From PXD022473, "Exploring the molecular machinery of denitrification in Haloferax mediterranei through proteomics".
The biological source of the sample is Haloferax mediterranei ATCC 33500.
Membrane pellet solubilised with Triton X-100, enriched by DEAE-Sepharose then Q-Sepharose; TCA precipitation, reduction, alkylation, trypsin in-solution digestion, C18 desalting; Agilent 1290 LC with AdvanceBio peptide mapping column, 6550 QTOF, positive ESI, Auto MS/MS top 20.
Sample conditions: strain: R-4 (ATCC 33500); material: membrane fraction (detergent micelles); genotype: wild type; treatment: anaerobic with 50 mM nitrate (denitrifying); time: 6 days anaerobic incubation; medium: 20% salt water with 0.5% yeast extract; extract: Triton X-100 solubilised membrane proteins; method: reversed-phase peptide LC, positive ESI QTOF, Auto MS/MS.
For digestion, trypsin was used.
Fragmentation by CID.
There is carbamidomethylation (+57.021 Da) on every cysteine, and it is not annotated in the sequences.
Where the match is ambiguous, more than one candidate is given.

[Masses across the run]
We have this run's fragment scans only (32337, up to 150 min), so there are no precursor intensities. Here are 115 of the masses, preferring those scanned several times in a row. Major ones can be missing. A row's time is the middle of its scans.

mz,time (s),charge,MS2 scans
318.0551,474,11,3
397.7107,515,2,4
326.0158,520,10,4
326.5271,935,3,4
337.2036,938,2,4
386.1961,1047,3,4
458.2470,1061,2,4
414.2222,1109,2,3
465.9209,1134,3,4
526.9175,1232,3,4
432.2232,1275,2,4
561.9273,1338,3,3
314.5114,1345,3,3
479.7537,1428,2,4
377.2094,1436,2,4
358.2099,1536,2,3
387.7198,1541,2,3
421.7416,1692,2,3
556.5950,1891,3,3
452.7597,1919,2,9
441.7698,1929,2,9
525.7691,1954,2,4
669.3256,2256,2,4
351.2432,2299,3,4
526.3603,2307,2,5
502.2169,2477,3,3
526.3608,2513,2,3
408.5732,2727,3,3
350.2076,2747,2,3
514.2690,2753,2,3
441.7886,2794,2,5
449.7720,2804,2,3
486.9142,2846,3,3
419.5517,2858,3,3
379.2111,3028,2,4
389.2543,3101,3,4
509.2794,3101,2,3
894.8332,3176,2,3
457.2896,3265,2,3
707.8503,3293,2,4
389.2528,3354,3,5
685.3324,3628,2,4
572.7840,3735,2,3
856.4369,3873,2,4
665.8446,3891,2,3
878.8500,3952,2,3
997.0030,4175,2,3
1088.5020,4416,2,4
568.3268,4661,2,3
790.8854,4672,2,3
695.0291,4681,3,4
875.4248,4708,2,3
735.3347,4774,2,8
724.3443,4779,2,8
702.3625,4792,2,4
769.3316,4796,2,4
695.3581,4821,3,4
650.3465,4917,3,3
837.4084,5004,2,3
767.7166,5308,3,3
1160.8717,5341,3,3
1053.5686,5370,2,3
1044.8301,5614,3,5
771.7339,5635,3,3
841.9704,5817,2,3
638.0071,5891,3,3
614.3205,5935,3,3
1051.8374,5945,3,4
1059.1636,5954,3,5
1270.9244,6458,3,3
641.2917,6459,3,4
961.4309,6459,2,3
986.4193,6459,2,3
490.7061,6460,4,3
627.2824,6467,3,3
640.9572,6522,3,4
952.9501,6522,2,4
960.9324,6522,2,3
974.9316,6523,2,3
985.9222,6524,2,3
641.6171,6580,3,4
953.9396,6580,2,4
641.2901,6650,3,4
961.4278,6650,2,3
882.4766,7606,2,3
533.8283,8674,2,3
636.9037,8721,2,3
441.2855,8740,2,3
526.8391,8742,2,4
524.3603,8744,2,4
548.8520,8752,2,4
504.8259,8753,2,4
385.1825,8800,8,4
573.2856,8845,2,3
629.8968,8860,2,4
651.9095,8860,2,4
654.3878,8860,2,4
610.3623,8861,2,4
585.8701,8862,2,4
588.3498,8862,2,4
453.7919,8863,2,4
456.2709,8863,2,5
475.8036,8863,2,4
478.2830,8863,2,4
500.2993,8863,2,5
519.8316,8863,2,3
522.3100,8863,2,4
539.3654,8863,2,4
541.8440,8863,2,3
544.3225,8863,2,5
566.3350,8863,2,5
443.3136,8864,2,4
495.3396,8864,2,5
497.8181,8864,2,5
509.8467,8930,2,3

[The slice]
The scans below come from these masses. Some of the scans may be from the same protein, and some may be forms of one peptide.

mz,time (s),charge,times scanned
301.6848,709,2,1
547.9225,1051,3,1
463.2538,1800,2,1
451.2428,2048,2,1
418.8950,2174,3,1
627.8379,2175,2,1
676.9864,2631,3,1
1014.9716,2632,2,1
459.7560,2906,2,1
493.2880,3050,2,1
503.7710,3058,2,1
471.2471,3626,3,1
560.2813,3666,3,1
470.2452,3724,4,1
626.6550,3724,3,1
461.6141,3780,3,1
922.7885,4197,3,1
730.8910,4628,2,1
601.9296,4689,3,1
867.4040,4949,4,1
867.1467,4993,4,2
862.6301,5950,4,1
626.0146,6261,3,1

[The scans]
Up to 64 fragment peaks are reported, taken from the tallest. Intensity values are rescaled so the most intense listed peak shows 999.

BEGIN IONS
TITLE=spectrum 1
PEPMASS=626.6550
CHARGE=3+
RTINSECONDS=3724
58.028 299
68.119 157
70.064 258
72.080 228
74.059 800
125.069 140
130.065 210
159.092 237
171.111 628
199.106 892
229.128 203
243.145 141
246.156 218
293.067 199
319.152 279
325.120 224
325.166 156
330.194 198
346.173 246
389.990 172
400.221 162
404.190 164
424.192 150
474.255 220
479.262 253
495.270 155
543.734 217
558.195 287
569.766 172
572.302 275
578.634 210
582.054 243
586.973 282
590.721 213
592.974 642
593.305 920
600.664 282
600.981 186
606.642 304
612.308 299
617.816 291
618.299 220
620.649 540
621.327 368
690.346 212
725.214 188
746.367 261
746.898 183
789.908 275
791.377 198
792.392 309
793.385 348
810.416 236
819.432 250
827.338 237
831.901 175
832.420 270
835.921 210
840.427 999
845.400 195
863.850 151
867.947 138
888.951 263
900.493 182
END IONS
Possible identities:
  TPTSIRPFWTSEEK[+43.0058]R | 0.35
From: Dipeptide/oligopeptide/nickel ABC transporter periplasmic substrate-binding protein (C439_05115, M0J317), if the peptide is right
Fragment ions:
70.064,imm. P
74.059,imm. T
159.092,imm. W
171.111,a2
199.106,b2
229.128,y3-H2O(2+)
346.173,y5(2+)
592.974,y14(3+)
593.305,y14(3+) 13C
620.649,precursor-H2O(3+)
789.908,y12(2+)
792.392,y6
831.901,y13-NH3(2+)
840.427,y13(2+)
888.951,y14(2+)
900.493,b8

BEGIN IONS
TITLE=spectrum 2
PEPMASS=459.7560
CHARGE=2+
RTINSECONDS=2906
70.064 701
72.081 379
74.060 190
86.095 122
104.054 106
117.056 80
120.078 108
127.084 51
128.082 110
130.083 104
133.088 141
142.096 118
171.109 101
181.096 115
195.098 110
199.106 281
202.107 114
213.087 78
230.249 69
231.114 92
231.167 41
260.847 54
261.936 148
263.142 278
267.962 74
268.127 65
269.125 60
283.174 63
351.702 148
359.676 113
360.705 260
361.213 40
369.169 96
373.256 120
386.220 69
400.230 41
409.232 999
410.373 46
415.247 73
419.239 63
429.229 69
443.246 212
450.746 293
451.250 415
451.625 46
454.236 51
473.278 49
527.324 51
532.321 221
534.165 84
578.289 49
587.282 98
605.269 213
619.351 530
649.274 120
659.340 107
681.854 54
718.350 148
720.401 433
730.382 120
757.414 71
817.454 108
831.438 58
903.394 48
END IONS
Possible identities:
  TPTSIRPF | 0.99
From: Dipeptide/oligopeptide/nickel ABC transporter periplasmic substrate-binding protein (C439_05115, M0J317)
Fragment ions:
70.064,imm. P
74.060,a1
86.095,imm. L/I
120.078,imm. F
181.096,b2-H2O
199.106,b2
263.142,y2
351.702,y6-H2O(2+)
360.705,y6(2+)
400.230,y7-H2O(2+)
409.232,y7(2+)
419.239,y3
450.746,precursor-H2O(2+)
532.321,y4
619.351,y5
720.401,y6
817.454,y7

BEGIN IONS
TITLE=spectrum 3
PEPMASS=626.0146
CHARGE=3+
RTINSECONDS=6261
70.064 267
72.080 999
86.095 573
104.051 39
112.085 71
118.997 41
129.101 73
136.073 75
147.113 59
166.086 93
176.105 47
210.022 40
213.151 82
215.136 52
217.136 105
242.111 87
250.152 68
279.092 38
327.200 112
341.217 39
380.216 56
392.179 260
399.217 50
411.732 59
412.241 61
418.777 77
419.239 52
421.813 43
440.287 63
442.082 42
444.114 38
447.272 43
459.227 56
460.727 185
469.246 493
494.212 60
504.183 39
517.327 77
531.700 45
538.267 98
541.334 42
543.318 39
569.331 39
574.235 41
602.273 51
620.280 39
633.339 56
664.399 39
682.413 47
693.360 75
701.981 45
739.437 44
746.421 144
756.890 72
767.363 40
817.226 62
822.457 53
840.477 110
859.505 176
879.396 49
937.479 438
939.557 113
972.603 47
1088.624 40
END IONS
Possible identities:
  LGIGVELTGVPFNTMLSK | 0.90
From: Dipeptide/oligopeptide/nickel ABC transporter periplasmic substrate-binding protein (C439_05115, M0J317)
Fragment ions:
70.064,imm. P
72.080,imm. V
86.095,imm. L/I
104.051,imm. M
129.101,y1-H2O
147.113,y1
327.200,internal GIGV
341.217,b4
440.287,b5
460.727,y8-NH3(2+)
469.246,y8(2+)
541.334,a6
569.331,b6
664.399,b7-H2O
682.413,b7
693.360,y6
840.477,b9
937.479,y8
939.557,b10

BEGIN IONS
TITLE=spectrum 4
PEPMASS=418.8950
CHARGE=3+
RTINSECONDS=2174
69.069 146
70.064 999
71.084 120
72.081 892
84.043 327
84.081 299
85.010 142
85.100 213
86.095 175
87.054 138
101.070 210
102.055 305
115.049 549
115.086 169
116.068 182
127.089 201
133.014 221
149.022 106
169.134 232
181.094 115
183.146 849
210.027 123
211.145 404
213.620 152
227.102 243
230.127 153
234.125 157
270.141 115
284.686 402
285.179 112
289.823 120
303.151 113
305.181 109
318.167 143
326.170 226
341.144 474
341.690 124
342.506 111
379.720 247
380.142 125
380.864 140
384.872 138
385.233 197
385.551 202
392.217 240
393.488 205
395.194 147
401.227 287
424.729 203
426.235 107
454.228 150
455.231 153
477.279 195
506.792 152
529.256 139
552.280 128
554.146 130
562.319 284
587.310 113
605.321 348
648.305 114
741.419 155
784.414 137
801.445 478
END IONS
Possible identities:
  GGEPIPVEK[+43.0058]TGK | 0.15
  GGEPIPVEKTGK[+43.0058] | 0.15
The fragments leave the site open.
From: Dipeptide/oligopeptide/nickel ABC transporter periplasmic substrate-binding protein (C439_05115, M0J317), if the peptide is right
Fragment ions for the first candidate:
70.064,imm. P
72.081,imm. V
84.043,imm. E-H2O
84.081,imm. K-NH3
86.095,imm. L/I
87.054,a2
102.055,imm. E
115.049,b2
305.181,y3
326.170,internal PVE
341.144,b4
392.217,y7-H2O(2+)
401.227,y7(2+)
426.235,a5
454.228,b5
587.310,y5-H2O
605.321,y5
784.414,y7-NH3
801.445,y7

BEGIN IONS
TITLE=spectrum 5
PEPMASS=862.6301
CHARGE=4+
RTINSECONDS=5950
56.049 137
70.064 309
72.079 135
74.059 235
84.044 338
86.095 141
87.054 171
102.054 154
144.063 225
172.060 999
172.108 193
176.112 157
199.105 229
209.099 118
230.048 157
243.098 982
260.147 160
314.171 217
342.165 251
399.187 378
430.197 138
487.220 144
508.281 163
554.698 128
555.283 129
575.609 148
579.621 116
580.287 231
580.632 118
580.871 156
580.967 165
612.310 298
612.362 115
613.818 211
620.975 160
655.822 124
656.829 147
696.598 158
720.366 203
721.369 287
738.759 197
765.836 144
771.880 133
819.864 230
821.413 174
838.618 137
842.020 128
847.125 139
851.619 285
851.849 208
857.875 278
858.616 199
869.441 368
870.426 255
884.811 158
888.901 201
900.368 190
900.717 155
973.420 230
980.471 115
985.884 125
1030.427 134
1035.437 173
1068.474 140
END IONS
Possible identities: unassigned

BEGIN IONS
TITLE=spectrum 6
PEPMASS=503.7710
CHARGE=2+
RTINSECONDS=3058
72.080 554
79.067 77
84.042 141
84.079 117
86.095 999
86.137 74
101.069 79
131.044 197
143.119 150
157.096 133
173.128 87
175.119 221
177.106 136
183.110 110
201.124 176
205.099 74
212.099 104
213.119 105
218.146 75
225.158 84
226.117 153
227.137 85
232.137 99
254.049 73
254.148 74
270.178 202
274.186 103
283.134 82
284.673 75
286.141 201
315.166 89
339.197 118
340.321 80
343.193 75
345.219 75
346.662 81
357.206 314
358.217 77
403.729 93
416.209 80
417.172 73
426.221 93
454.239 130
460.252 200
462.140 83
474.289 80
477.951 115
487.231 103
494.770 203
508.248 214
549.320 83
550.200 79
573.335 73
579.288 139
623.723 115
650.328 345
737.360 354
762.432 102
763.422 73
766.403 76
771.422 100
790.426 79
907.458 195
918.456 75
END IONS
Possible identities:
  VGLSAAAFDR | 0.99
From: ATP-binding cassette domain-containing protein (HFX_1078, I3R3I4)
Fragment ions:
72.080,imm. V
86.095,imm. L/I
157.096,b2
173.128,internal LS-CO
175.119,y1
201.124,internal LS
270.178,b3
339.197,b4-H2O
454.239,y9(2+)
494.770,precursor-H2O(2+)
508.248,y4
579.288,y5
650.328,y6
737.360,y7
907.458,y9

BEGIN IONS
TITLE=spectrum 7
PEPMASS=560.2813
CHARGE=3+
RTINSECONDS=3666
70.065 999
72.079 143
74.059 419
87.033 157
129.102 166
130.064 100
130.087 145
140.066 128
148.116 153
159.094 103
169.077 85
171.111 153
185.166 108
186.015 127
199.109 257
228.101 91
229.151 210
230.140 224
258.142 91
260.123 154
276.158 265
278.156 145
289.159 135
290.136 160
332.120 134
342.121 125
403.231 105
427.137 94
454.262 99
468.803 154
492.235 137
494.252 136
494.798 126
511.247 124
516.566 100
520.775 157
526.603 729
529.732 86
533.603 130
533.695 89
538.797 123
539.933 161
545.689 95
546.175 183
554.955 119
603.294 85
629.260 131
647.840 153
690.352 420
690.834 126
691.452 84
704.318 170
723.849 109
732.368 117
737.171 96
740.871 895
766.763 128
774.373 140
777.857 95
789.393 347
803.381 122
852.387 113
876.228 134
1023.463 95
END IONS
Compared with scan 2, this peptide measures about 760.32 Da heavier. Recurring here: scan 2's b2. Moved by the same mass, divided by the ion's charge: that scan's y2 to 1023.463 (y8 here), y6(2+) to 740.871 (y12(2+) here), y7(2+) to 789.393 (y13(2+) here).
Possible identities:
  TPTSIRPFWTSEEK | 0.90
From: Dipeptide/oligopeptide/nickel ABC transporter periplasmic substrate-binding protein (C439_05115, M0J317)
Fragment ions:
70.065,imm. P
74.059,y1(2+)
129.102,y1-H2O
130.087,y1-NH3
159.094,imm. W
171.111,a2
199.109,b2
258.142,y2-H2O
276.158,y2
492.235,y4
494.252,y12(3+)
526.603,y13(3+)
690.352,y11(2+)
732.368,y12-NH3(2+)
740.871,y12(2+)
789.393,y13(2+)
1023.463,y8

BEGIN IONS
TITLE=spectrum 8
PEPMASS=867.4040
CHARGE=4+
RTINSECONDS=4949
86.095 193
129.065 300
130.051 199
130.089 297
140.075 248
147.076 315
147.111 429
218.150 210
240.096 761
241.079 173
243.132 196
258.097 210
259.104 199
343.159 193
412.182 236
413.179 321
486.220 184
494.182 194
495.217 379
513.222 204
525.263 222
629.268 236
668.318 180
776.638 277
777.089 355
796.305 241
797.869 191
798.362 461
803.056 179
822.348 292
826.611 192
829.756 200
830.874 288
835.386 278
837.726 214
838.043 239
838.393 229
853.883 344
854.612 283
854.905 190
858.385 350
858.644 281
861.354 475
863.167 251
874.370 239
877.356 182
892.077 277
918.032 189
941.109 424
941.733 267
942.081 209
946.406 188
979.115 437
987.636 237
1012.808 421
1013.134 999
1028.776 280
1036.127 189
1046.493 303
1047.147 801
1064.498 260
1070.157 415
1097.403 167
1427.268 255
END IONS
Possible identities:
  EQATTNFYGYRPSENIAGMLDEASKETDEAK selected as M+1 | 0.85
From: Dipeptide/oligopeptide/nickel ABC transporter periplasmic substrate-binding protein (C439_05115, M0J317)
Fragment ions:
86.095,imm. L/I
130.089,y1-NH3
147.111,y1
218.150,y2
240.096,b2-H2O
241.079,b2-NH3
412.182,b4-H2O
513.222,b5-H2O
668.318,y12(2+)
797.869,y15(2+)
837.726,y23(3+)
892.077,y24(3+)
941.109,y25(3+)
979.115,y26(3+)
1012.808,y27(3+)
1013.134,y27(3+) 13C
1046.493,y28(3+)
1070.157,y29(3+)

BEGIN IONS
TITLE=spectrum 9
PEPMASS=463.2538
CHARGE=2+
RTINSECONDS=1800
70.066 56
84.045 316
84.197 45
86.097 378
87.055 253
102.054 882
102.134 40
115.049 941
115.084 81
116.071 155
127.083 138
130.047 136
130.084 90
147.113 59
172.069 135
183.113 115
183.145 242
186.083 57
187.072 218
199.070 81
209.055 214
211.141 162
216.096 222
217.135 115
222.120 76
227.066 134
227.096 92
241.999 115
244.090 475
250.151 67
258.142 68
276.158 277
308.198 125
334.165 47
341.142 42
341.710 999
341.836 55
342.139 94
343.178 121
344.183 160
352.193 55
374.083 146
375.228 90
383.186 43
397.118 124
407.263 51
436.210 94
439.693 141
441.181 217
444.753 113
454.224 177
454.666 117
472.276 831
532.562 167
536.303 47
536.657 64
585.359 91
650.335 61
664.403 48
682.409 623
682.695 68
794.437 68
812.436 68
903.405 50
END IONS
Possible identities:
  GGEPIPVEK | 0.99
From: Dipeptide/oligopeptide/nickel ABC transporter periplasmic substrate-binding protein (C439_05115, M0J317)
Fragment ions:
70.066,imm. P
84.045,imm. E-H2O
86.097,imm. L/I
87.055,a2
102.054,imm. E
115.049,b2
130.084,y1-NH3
147.113,y1
187.072,internal GE
216.096,a3
244.090,b3
258.142,y2-H2O
276.158,y2
308.198,internal PIP
341.142,b4
341.710,y6(2+)
375.228,y3
407.263,internal PIPV
436.210,b5-H2O
454.224,b5
472.276,y4
536.303,internal PIPVE
585.359,y5
664.403,y6-H2O
682.409,y6
794.437,y7-NH3

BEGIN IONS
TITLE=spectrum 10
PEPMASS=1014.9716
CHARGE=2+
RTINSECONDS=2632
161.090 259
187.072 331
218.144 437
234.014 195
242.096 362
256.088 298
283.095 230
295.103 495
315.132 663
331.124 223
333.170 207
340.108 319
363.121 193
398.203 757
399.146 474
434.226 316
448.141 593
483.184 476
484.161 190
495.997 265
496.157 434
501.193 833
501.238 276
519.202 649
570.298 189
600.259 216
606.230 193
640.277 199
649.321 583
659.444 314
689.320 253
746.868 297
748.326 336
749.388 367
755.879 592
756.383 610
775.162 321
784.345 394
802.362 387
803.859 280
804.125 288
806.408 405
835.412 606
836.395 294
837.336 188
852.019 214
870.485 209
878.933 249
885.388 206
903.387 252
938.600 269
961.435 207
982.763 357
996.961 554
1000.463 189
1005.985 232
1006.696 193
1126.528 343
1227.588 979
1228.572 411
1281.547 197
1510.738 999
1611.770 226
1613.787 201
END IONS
Possible identities:
  GESGSTPSVTGAYSVGSATDAK | 0.90
From: Dipeptide/oligopeptide/nickel ABC transporter periplasmic substrate-binding protein (C439_05115, M0J317)
Fragment ions:
187.072,b2
331.124,b4
434.226,y4
501.193,b6-H2O
519.202,b6
649.321,y7
746.868,y16-H2O(2+)
755.879,y16(2+)
756.383,y16(2+) 13C
784.345,b9-H2O
802.362,b9
806.408,y17(2+)
835.412,y9
885.388,b10-H2O
1005.985,precursor-H2O(2+)
1126.528,y12
1227.588,y13
1281.547,b14
1510.738,y16
1611.770,y17

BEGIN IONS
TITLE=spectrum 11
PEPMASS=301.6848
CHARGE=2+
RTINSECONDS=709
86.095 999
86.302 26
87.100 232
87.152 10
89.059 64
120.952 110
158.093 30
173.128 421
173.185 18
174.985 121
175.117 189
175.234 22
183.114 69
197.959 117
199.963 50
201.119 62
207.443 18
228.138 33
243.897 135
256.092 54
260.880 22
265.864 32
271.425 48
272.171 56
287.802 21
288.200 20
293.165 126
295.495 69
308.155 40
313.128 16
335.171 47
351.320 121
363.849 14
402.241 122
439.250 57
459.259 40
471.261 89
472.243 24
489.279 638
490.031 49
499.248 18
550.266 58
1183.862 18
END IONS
Possible identities: no peptide assigned

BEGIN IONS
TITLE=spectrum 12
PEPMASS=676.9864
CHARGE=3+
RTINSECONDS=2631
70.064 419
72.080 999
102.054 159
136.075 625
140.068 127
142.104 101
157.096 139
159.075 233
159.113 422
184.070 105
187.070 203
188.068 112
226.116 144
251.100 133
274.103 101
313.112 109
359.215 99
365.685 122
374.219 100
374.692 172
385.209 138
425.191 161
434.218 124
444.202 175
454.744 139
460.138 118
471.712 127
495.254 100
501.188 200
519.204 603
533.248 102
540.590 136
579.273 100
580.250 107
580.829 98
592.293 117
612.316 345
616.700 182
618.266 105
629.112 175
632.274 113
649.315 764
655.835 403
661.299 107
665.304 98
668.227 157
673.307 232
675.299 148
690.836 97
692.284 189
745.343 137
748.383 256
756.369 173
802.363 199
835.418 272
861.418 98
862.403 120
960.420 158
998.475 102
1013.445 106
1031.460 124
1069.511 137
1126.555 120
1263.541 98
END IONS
The same neutral mass as scan 10, at another charge and at about the same time. The peaks in common include scan 10's b2, b6, b9, y4, y7 and y9.
Possible identities:
  GESGSTPSVTGAYSVGSATDAK | 0.99
From: Dipeptide/oligopeptide/nickel ABC transporter periplasmic substrate-binding protein (C439_05115, M0J317)
Fragment ions:
70.064,imm. P
72.080,imm. V
102.054,imm. E
136.075,imm. Y
157.096,internal VG
159.075,a2
187.070,b2
251.100,internal YS
274.103,b3
313.112,b4-H2O
365.685,y8-H2O(2+)
374.692,y8(2+)
385.209,internal TPSV
434.218,y4
501.188,b6-H2O
519.204,b6
592.293,y6
649.315,y7
748.383,y8
802.363,b9
835.418,y9
960.420,b11
998.475,y10
1013.445,b12-H2O
1031.460,b12
1069.511,y11
1126.555,y12
1263.541,b14-H2O

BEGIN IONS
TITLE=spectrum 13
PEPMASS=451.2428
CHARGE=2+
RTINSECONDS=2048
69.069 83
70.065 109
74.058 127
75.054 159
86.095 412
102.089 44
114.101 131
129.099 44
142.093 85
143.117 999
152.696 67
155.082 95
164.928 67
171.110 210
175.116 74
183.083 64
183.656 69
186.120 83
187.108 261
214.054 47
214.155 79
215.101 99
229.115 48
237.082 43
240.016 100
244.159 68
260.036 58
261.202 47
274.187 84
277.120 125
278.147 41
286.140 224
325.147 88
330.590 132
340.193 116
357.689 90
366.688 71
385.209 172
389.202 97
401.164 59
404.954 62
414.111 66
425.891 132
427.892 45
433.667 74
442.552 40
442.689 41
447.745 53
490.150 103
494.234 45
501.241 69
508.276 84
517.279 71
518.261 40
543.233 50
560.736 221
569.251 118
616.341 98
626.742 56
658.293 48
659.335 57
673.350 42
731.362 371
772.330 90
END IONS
Possible identities:
  GIDVQDVR | 0.95
From: ATP-binding cassette domain-containing protein (HFX_1078, I3R3I4)
Fragment ions:
86.095,imm. L/I
143.117,a2
171.110,b2
175.116,y1
274.187,y2
286.140,b3
385.209,b4
517.279,y4
616.341,y5
731.362,y6

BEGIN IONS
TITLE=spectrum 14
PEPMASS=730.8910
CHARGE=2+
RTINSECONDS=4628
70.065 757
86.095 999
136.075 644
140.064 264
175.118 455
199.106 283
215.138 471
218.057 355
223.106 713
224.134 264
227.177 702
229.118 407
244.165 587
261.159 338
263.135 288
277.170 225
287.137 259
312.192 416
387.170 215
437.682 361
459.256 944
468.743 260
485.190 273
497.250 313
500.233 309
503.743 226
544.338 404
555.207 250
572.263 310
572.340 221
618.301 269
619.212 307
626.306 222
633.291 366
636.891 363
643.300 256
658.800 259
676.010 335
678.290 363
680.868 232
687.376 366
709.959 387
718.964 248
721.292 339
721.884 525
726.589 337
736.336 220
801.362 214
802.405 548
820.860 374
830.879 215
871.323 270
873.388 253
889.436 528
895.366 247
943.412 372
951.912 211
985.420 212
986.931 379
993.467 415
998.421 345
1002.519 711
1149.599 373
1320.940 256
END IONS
Possible identities:
  TPLFLSDGGVDAIR | 0.99
From: Uncharacterized protein (HFX_4035, I3R920)
Fragment ions:
70.065,imm. P
86.095,imm. L/I
175.118,y1
199.106,b2
312.192,b3
459.256,b4
572.340,b5
687.376,y7
721.884,precursor-H2O(2+)
802.405,y8
889.436,y9
1002.519,y10
1149.599,y11

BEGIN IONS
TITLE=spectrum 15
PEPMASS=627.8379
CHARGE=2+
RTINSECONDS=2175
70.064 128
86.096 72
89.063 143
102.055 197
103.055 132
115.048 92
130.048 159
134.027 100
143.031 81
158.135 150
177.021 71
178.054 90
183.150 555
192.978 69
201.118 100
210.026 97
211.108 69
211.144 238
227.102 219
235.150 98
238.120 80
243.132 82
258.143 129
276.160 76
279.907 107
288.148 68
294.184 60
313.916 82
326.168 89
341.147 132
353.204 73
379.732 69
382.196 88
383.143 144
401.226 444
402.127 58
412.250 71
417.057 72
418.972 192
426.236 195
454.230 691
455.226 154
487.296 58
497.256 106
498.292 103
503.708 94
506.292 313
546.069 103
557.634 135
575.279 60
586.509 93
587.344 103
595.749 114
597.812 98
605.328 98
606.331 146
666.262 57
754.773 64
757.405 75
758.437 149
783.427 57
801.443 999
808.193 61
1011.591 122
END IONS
Possible identities:
  GGEPIPVEK[+43.0058]TGK | 0.15
  GGEPIPVEKTGK[+43.0058] | 0.10
The fragments leave the site open.
From: Dipeptide/oligopeptide/nickel ABC transporter periplasmic substrate-binding protein (C439_05115, M0J317), if the peptide is right
Fragment ions for the first candidate:
70.064,imm. P
86.096,imm. L/I
102.055,imm. E
115.048,b2
326.168,internal PVE
341.147,b4
401.226,y7(2+)
426.236,a5
454.230,b5
506.292,y9(2+)
605.328,y5
783.427,y7-H2O
801.443,y7
1011.591,y9

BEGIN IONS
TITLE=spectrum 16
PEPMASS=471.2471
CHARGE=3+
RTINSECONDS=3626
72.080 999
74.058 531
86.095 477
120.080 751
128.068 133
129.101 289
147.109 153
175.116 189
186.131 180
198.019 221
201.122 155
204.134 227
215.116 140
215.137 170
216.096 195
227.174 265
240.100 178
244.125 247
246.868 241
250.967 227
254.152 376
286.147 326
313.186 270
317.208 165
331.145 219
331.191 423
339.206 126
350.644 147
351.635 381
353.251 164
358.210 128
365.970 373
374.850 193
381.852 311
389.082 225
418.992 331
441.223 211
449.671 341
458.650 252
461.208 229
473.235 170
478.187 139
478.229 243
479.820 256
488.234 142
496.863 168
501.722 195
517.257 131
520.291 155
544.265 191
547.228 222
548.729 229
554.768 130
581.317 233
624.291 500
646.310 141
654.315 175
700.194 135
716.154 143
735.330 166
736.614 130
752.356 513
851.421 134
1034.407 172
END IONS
Possible identities:
  TIAQFVQQEYGK | 0.90
From: Dipeptide/oligopeptide/nickel ABC transporter periplasmic substrate-binding protein (C439_05115, M0J317)
Fragment ions:
72.080,imm. V
74.058,y1(2+)
86.095,imm. L/I
120.080,imm. F
129.101,y1-H2O
147.109,y1
204.134,y2
215.137,b2
313.186,internal IAQ
478.229,y4-H2O
544.265,b5-NH3
554.768,y9-H2O(2+)
624.291,y5
735.330,y6-NH3
752.356,y6
851.421,y7

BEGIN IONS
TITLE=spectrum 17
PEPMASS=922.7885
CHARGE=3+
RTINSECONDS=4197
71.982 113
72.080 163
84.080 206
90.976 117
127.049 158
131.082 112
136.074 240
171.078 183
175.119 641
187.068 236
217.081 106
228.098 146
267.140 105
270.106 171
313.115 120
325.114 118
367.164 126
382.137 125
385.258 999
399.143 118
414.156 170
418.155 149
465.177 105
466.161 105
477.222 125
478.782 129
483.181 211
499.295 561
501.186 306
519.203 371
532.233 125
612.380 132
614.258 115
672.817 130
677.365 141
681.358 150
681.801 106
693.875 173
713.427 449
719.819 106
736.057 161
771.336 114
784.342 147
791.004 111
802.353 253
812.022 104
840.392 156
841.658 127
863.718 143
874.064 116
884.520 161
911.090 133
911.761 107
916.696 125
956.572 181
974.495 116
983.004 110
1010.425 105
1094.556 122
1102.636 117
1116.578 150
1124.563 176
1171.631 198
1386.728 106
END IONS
Possible identities:
  GESGSTPSVTGAYSVGSATDAK[+43.0058]TLNPIR | 0.40
From: Dipeptide/oligopeptide/nickel ABC transporter periplasmic substrate-binding protein (C439_05115, M0J317), if the peptide is right
Fragment ions:
72.080,imm. V
136.074,imm. Y
175.119,y1
187.068,b2
217.081,internal ES
313.115,b4-H2O
385.258,y3
418.155,b5
499.295,y4
501.186,b6-H2O
519.203,b6
612.380,y5
693.875,y13(2+)
713.427,y6
784.342,b9-H2O
802.353,b9
884.520,y7
974.495,y19-NH3(2+)
983.004,y19(2+)
1124.563,y22(2+)
1171.631,y10
1386.728,y13

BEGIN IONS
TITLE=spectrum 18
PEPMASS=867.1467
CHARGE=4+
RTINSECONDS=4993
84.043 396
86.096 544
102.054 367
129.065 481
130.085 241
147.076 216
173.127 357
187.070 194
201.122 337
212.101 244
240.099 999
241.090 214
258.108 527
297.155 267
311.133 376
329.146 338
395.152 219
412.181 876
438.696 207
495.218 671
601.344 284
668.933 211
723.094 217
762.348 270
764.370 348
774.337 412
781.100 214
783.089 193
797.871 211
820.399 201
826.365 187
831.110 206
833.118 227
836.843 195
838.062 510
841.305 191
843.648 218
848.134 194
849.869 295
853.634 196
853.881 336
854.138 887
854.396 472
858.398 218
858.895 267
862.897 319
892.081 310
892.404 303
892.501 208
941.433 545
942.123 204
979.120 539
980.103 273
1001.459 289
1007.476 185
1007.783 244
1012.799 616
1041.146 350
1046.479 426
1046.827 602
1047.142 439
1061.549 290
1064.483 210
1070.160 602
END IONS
Possible identities:
  EQATTNFYGYRPSENIAGMLDEASKETDEAK | 0.90
From: Dipeptide/oligopeptide/nickel ABC transporter periplasmic substrate-binding protein (C439_05115, M0J317)
Fragment ions:
86.096,imm. L/I
102.054,a1
129.065,internal AG
130.085,y1-NH3
201.122,y2-NH3
240.099,b2-H2O
258.108,b2
311.133,b3-H2O
329.146,b3
412.181,b4-H2O
762.348,y14(2+)
764.370,y21(3+)
774.337,b7-H2O
797.871,y15(2+)
820.399,y7
854.396,y16(2+)
862.897,precursor-NH3(4+)
892.081,y24(3+)
979.120,y26(3+)
1012.799,y27(3+)
1046.479,y28(3+)
1070.160,y29(3+)

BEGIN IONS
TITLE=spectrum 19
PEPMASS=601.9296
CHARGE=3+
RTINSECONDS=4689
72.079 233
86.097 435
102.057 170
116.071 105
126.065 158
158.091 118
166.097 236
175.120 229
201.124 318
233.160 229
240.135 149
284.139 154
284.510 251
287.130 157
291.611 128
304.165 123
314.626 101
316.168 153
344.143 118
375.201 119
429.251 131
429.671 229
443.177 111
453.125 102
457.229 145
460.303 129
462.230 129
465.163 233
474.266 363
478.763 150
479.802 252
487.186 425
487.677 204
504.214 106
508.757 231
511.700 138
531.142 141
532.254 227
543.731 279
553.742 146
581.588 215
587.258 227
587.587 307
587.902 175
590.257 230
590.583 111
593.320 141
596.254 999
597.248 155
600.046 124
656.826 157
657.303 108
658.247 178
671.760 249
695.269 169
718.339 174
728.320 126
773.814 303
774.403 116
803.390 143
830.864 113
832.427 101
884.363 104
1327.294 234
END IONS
Possible identities: not identified

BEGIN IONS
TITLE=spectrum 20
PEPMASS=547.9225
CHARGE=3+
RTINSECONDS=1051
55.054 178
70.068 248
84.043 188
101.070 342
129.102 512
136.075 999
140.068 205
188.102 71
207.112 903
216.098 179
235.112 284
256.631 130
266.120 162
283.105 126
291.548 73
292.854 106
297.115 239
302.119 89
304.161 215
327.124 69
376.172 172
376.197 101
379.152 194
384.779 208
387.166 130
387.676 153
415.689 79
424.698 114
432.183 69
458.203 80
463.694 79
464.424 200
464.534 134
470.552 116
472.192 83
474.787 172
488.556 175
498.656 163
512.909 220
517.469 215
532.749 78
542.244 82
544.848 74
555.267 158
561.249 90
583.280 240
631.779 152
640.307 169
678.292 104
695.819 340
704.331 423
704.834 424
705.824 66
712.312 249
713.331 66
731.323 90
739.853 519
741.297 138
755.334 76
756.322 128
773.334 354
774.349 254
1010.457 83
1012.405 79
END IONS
Possible identities:
  YAQNTYKPEGGEER | 0.99
From: Dipeptide/oligopeptide/nickel ABC transporter periplasmic substrate-binding protein (C439_05115, M0J317)
Fragment ions:
84.043,imm. E-H2O
101.070,imm. Q
136.075,imm. Y
188.102,internal NT-CO
207.112,a2
216.098,internal NT
235.112,b2
304.161,y2
532.749,y9(2+)
542.244,precursor-NH3(3+)
583.280,y10(2+)
631.779,y11-NH3(2+)
640.307,y11(2+)
695.819,y12-NH3(2+)
704.331,y12(2+)
704.834,y12(2+) 13C
731.323,y13-NH3(2+)
739.853,y13(2+)
755.334,y7-H2O
756.322,y7-NH3
773.334,y7

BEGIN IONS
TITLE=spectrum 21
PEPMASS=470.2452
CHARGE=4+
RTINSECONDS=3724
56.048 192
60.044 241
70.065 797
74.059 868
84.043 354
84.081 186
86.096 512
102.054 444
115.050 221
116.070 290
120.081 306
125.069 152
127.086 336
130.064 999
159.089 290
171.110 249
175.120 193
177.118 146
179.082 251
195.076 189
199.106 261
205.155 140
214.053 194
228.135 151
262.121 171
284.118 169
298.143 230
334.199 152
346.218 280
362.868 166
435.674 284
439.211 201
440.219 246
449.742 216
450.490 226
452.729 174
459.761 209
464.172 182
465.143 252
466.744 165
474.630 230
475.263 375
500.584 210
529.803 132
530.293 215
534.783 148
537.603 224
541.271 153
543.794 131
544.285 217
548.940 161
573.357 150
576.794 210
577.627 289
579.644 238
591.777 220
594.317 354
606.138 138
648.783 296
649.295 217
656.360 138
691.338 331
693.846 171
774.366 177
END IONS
Possible identities:
  TPTSIRPFWTSEEK[+43.0058]R | 0.90
From: Dipeptide/oligopeptide/nickel ABC transporter periplasmic substrate-binding protein (C439_05115, M0J317)
Fragment ions:
60.044,imm. S
70.065,imm. P
74.059,a1
86.096,imm. L/I
102.054,imm. E
120.081,imm. F
159.089,imm. W
171.110,a2
175.120,y1
199.106,b2
346.218,y2
475.263,y3
534.783,b9-H2O(2+)
543.794,b9(2+)
594.317,b10(2+)
656.360,b6
691.338,y5
693.846,b12-NH3(2+)
774.366,y6-H2O

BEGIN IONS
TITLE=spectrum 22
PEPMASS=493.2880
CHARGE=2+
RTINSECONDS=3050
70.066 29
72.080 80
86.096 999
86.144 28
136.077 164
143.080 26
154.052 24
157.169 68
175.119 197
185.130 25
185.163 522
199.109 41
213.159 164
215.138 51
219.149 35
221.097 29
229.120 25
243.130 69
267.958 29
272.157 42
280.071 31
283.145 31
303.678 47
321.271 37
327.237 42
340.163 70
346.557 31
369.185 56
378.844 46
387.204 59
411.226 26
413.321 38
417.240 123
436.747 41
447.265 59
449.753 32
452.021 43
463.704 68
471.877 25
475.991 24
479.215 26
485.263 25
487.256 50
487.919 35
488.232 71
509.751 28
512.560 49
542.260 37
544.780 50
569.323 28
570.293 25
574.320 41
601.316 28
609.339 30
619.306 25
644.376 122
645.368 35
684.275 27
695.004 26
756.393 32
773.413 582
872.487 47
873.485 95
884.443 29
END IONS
Possible identities:
  IVENLLER | 0.95
From: ATP-binding cassette domain-containing protein (HFX_1078, I3R3I4)
Fragment ions:
72.080,imm. V
86.096,imm. L/I
175.119,y1
185.163,a2
213.159,b2
229.120,internal VE
387.204,y6(2+)
417.240,y3
436.747,y7(2+)
569.323,b5
644.376,y5
756.393,y6-NH3
773.413,y6
872.487,y7

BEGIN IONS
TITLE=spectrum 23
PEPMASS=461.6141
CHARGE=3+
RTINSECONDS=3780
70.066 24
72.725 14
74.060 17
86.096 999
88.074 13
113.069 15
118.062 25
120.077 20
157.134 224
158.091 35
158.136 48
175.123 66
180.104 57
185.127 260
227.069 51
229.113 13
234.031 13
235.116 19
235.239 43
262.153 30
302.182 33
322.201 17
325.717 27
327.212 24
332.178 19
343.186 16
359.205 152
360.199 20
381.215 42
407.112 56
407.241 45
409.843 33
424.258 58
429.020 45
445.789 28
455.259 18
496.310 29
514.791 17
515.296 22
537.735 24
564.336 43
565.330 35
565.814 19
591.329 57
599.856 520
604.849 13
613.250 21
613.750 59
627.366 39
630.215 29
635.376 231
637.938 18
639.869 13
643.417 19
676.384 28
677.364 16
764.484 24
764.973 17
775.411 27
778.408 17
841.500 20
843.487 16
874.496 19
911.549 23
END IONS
Possible identities:
  LAAVRPVGFLPSR | 0.99
From: Uncharacterized protein (HFX_4035, I3R920)
Fragment ions:
70.066,imm. P
86.096,imm. L/I
157.134,a2
158.091,y1-NH3
158.136,a2 13C
180.104,y3(2+)
185.127,b2
262.153,y2
327.212,internal AVR
359.205,y3
455.259,y4-NH3
564.336,y10(2+)
599.856,y11(2+)
635.376,y12(2+)
676.384,y6
764.484,b8
911.549,b9

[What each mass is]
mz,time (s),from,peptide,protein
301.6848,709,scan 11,unknown,-
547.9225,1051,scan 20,YAQNTYKPEGGEER,Dipeptide/oligopeptide/nickel ABC transporter periplasmic substrate-binding protein (M0J317)
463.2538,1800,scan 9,GGEPIPVEK,Dipeptide/oligopeptide/nickel ABC transporter periplasmic substrate-binding protein (M0J317)
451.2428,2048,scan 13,GIDVQDVR,ATP-binding cassette domain-containing protein (I3R3I4)
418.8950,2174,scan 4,GGEPIPVEK[+43.0058]TGK (only a guess),"Dipeptide/oligopeptide/nickel ABC transporter periplasmic substrate-binding protein (M0J317), if the peptide is right"
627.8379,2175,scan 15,GGEPIPVEK[+43.0058]TGK (only a guess),"Dipeptide/oligopeptide/nickel ABC transporter periplasmic substrate-binding protein (M0J317), if the peptide is right"
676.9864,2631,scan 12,GESGSTPSVTGAYSVGSATDAK,Dipeptide/oligopeptide/nickel ABC transporter periplasmic substrate-binding protein (M0J317)
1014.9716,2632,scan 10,GESGSTPSVTGAYSVGSATDAK,Dipeptide/oligopeptide/nickel ABC transporter periplasmic substrate-binding protein (M0J317)
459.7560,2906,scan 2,TPTSIRPF,Dipeptide/oligopeptide/nickel ABC transporter periplasmic substrate-binding protein (M0J317)
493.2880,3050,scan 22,IVENLLER,ATP-binding cassette domain-containing protein (I3R3I4)
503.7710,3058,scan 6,VGLSAAAFDR,ATP-binding cassette domain-containing protein (I3R3I4)
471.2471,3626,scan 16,TIAQFVQQEYGK,Dipeptide/oligopeptide/nickel ABC transporter periplasmic substrate-binding protein (M0J317)
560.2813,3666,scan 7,TPTSIRPFWTSEEK,Dipeptide/oligopeptide/nickel ABC transporter periplasmic substrate-binding protein (M0J317)
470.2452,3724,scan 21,TPTSIRPFWTSEEK[+43.0058]R,Dipeptide/oligopeptide/nickel ABC transporter periplasmic substrate-binding protein (M0J317)
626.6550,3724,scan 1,TPTSIRPFWTSEEK[+43.0058]R (only a guess),"Dipeptide/oligopeptide/nickel ABC transporter periplasmic substrate-binding protein (M0J317), if the peptide is right"
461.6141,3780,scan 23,LAAVRPVGFLPSR,Uncharacterized protein (I3R920)
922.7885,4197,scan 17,GESGSTPSVTGAYSVGSATDAK[+43.0058]TLNPIR (only a guess),"Dipeptide/oligopeptide/nickel ABC transporter periplasmic substrate-binding protein (M0J317), if the peptide is right"
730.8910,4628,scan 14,TPLFLSDGGVDAIR,Uncharacterized protein (I3R920)
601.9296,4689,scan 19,unknown,-
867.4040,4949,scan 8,EQATTNFYGYRPSENIAGMLDEASKETDEAK selected as M+1,Dipeptide/oligopeptide/nickel ABC transporter periplasmic substrate-binding protein (M0J317)
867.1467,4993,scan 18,EQATTNFYGYRPSENIAGMLDEASKETDEAK,Dipeptide/oligopeptide/nickel ABC transporter periplasmic substrate-binding protein (M0J317)
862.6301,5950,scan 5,unknown,-
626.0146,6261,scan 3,LGIGVELTGVPFNTMLSK,Dipeptide/oligopeptide/nickel ABC transporter periplasmic substrate-binding protein (M0J317)

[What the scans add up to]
- Scans 2, 3, 7, 8, 9, 10, 12, 16, 18, 20 and 21: 9 peptides of Dipeptide/oligopeptide/nickel ABC transporter periplasmic substrate-binding protein (C439_05115, M0J317). These scans cover residues 67-110, 141-186, 239-260 and 356-364 of its 604 residues. Scans 1, 4, 15 and 17 may belong here too.
- Scans 6, 13 and 22: 3 peptides of ATP-binding cassette domain-containing protein (HFX_1078, I3R3I4). These scans cover residues 135-152 and 323-330 of its 433 residues.
- Scans 14 and 23: 2 peptides of Uncharacterized protein (HFX_4035, I3R920). These scans cover residues 142-154 and 229-242 of its 271 residues.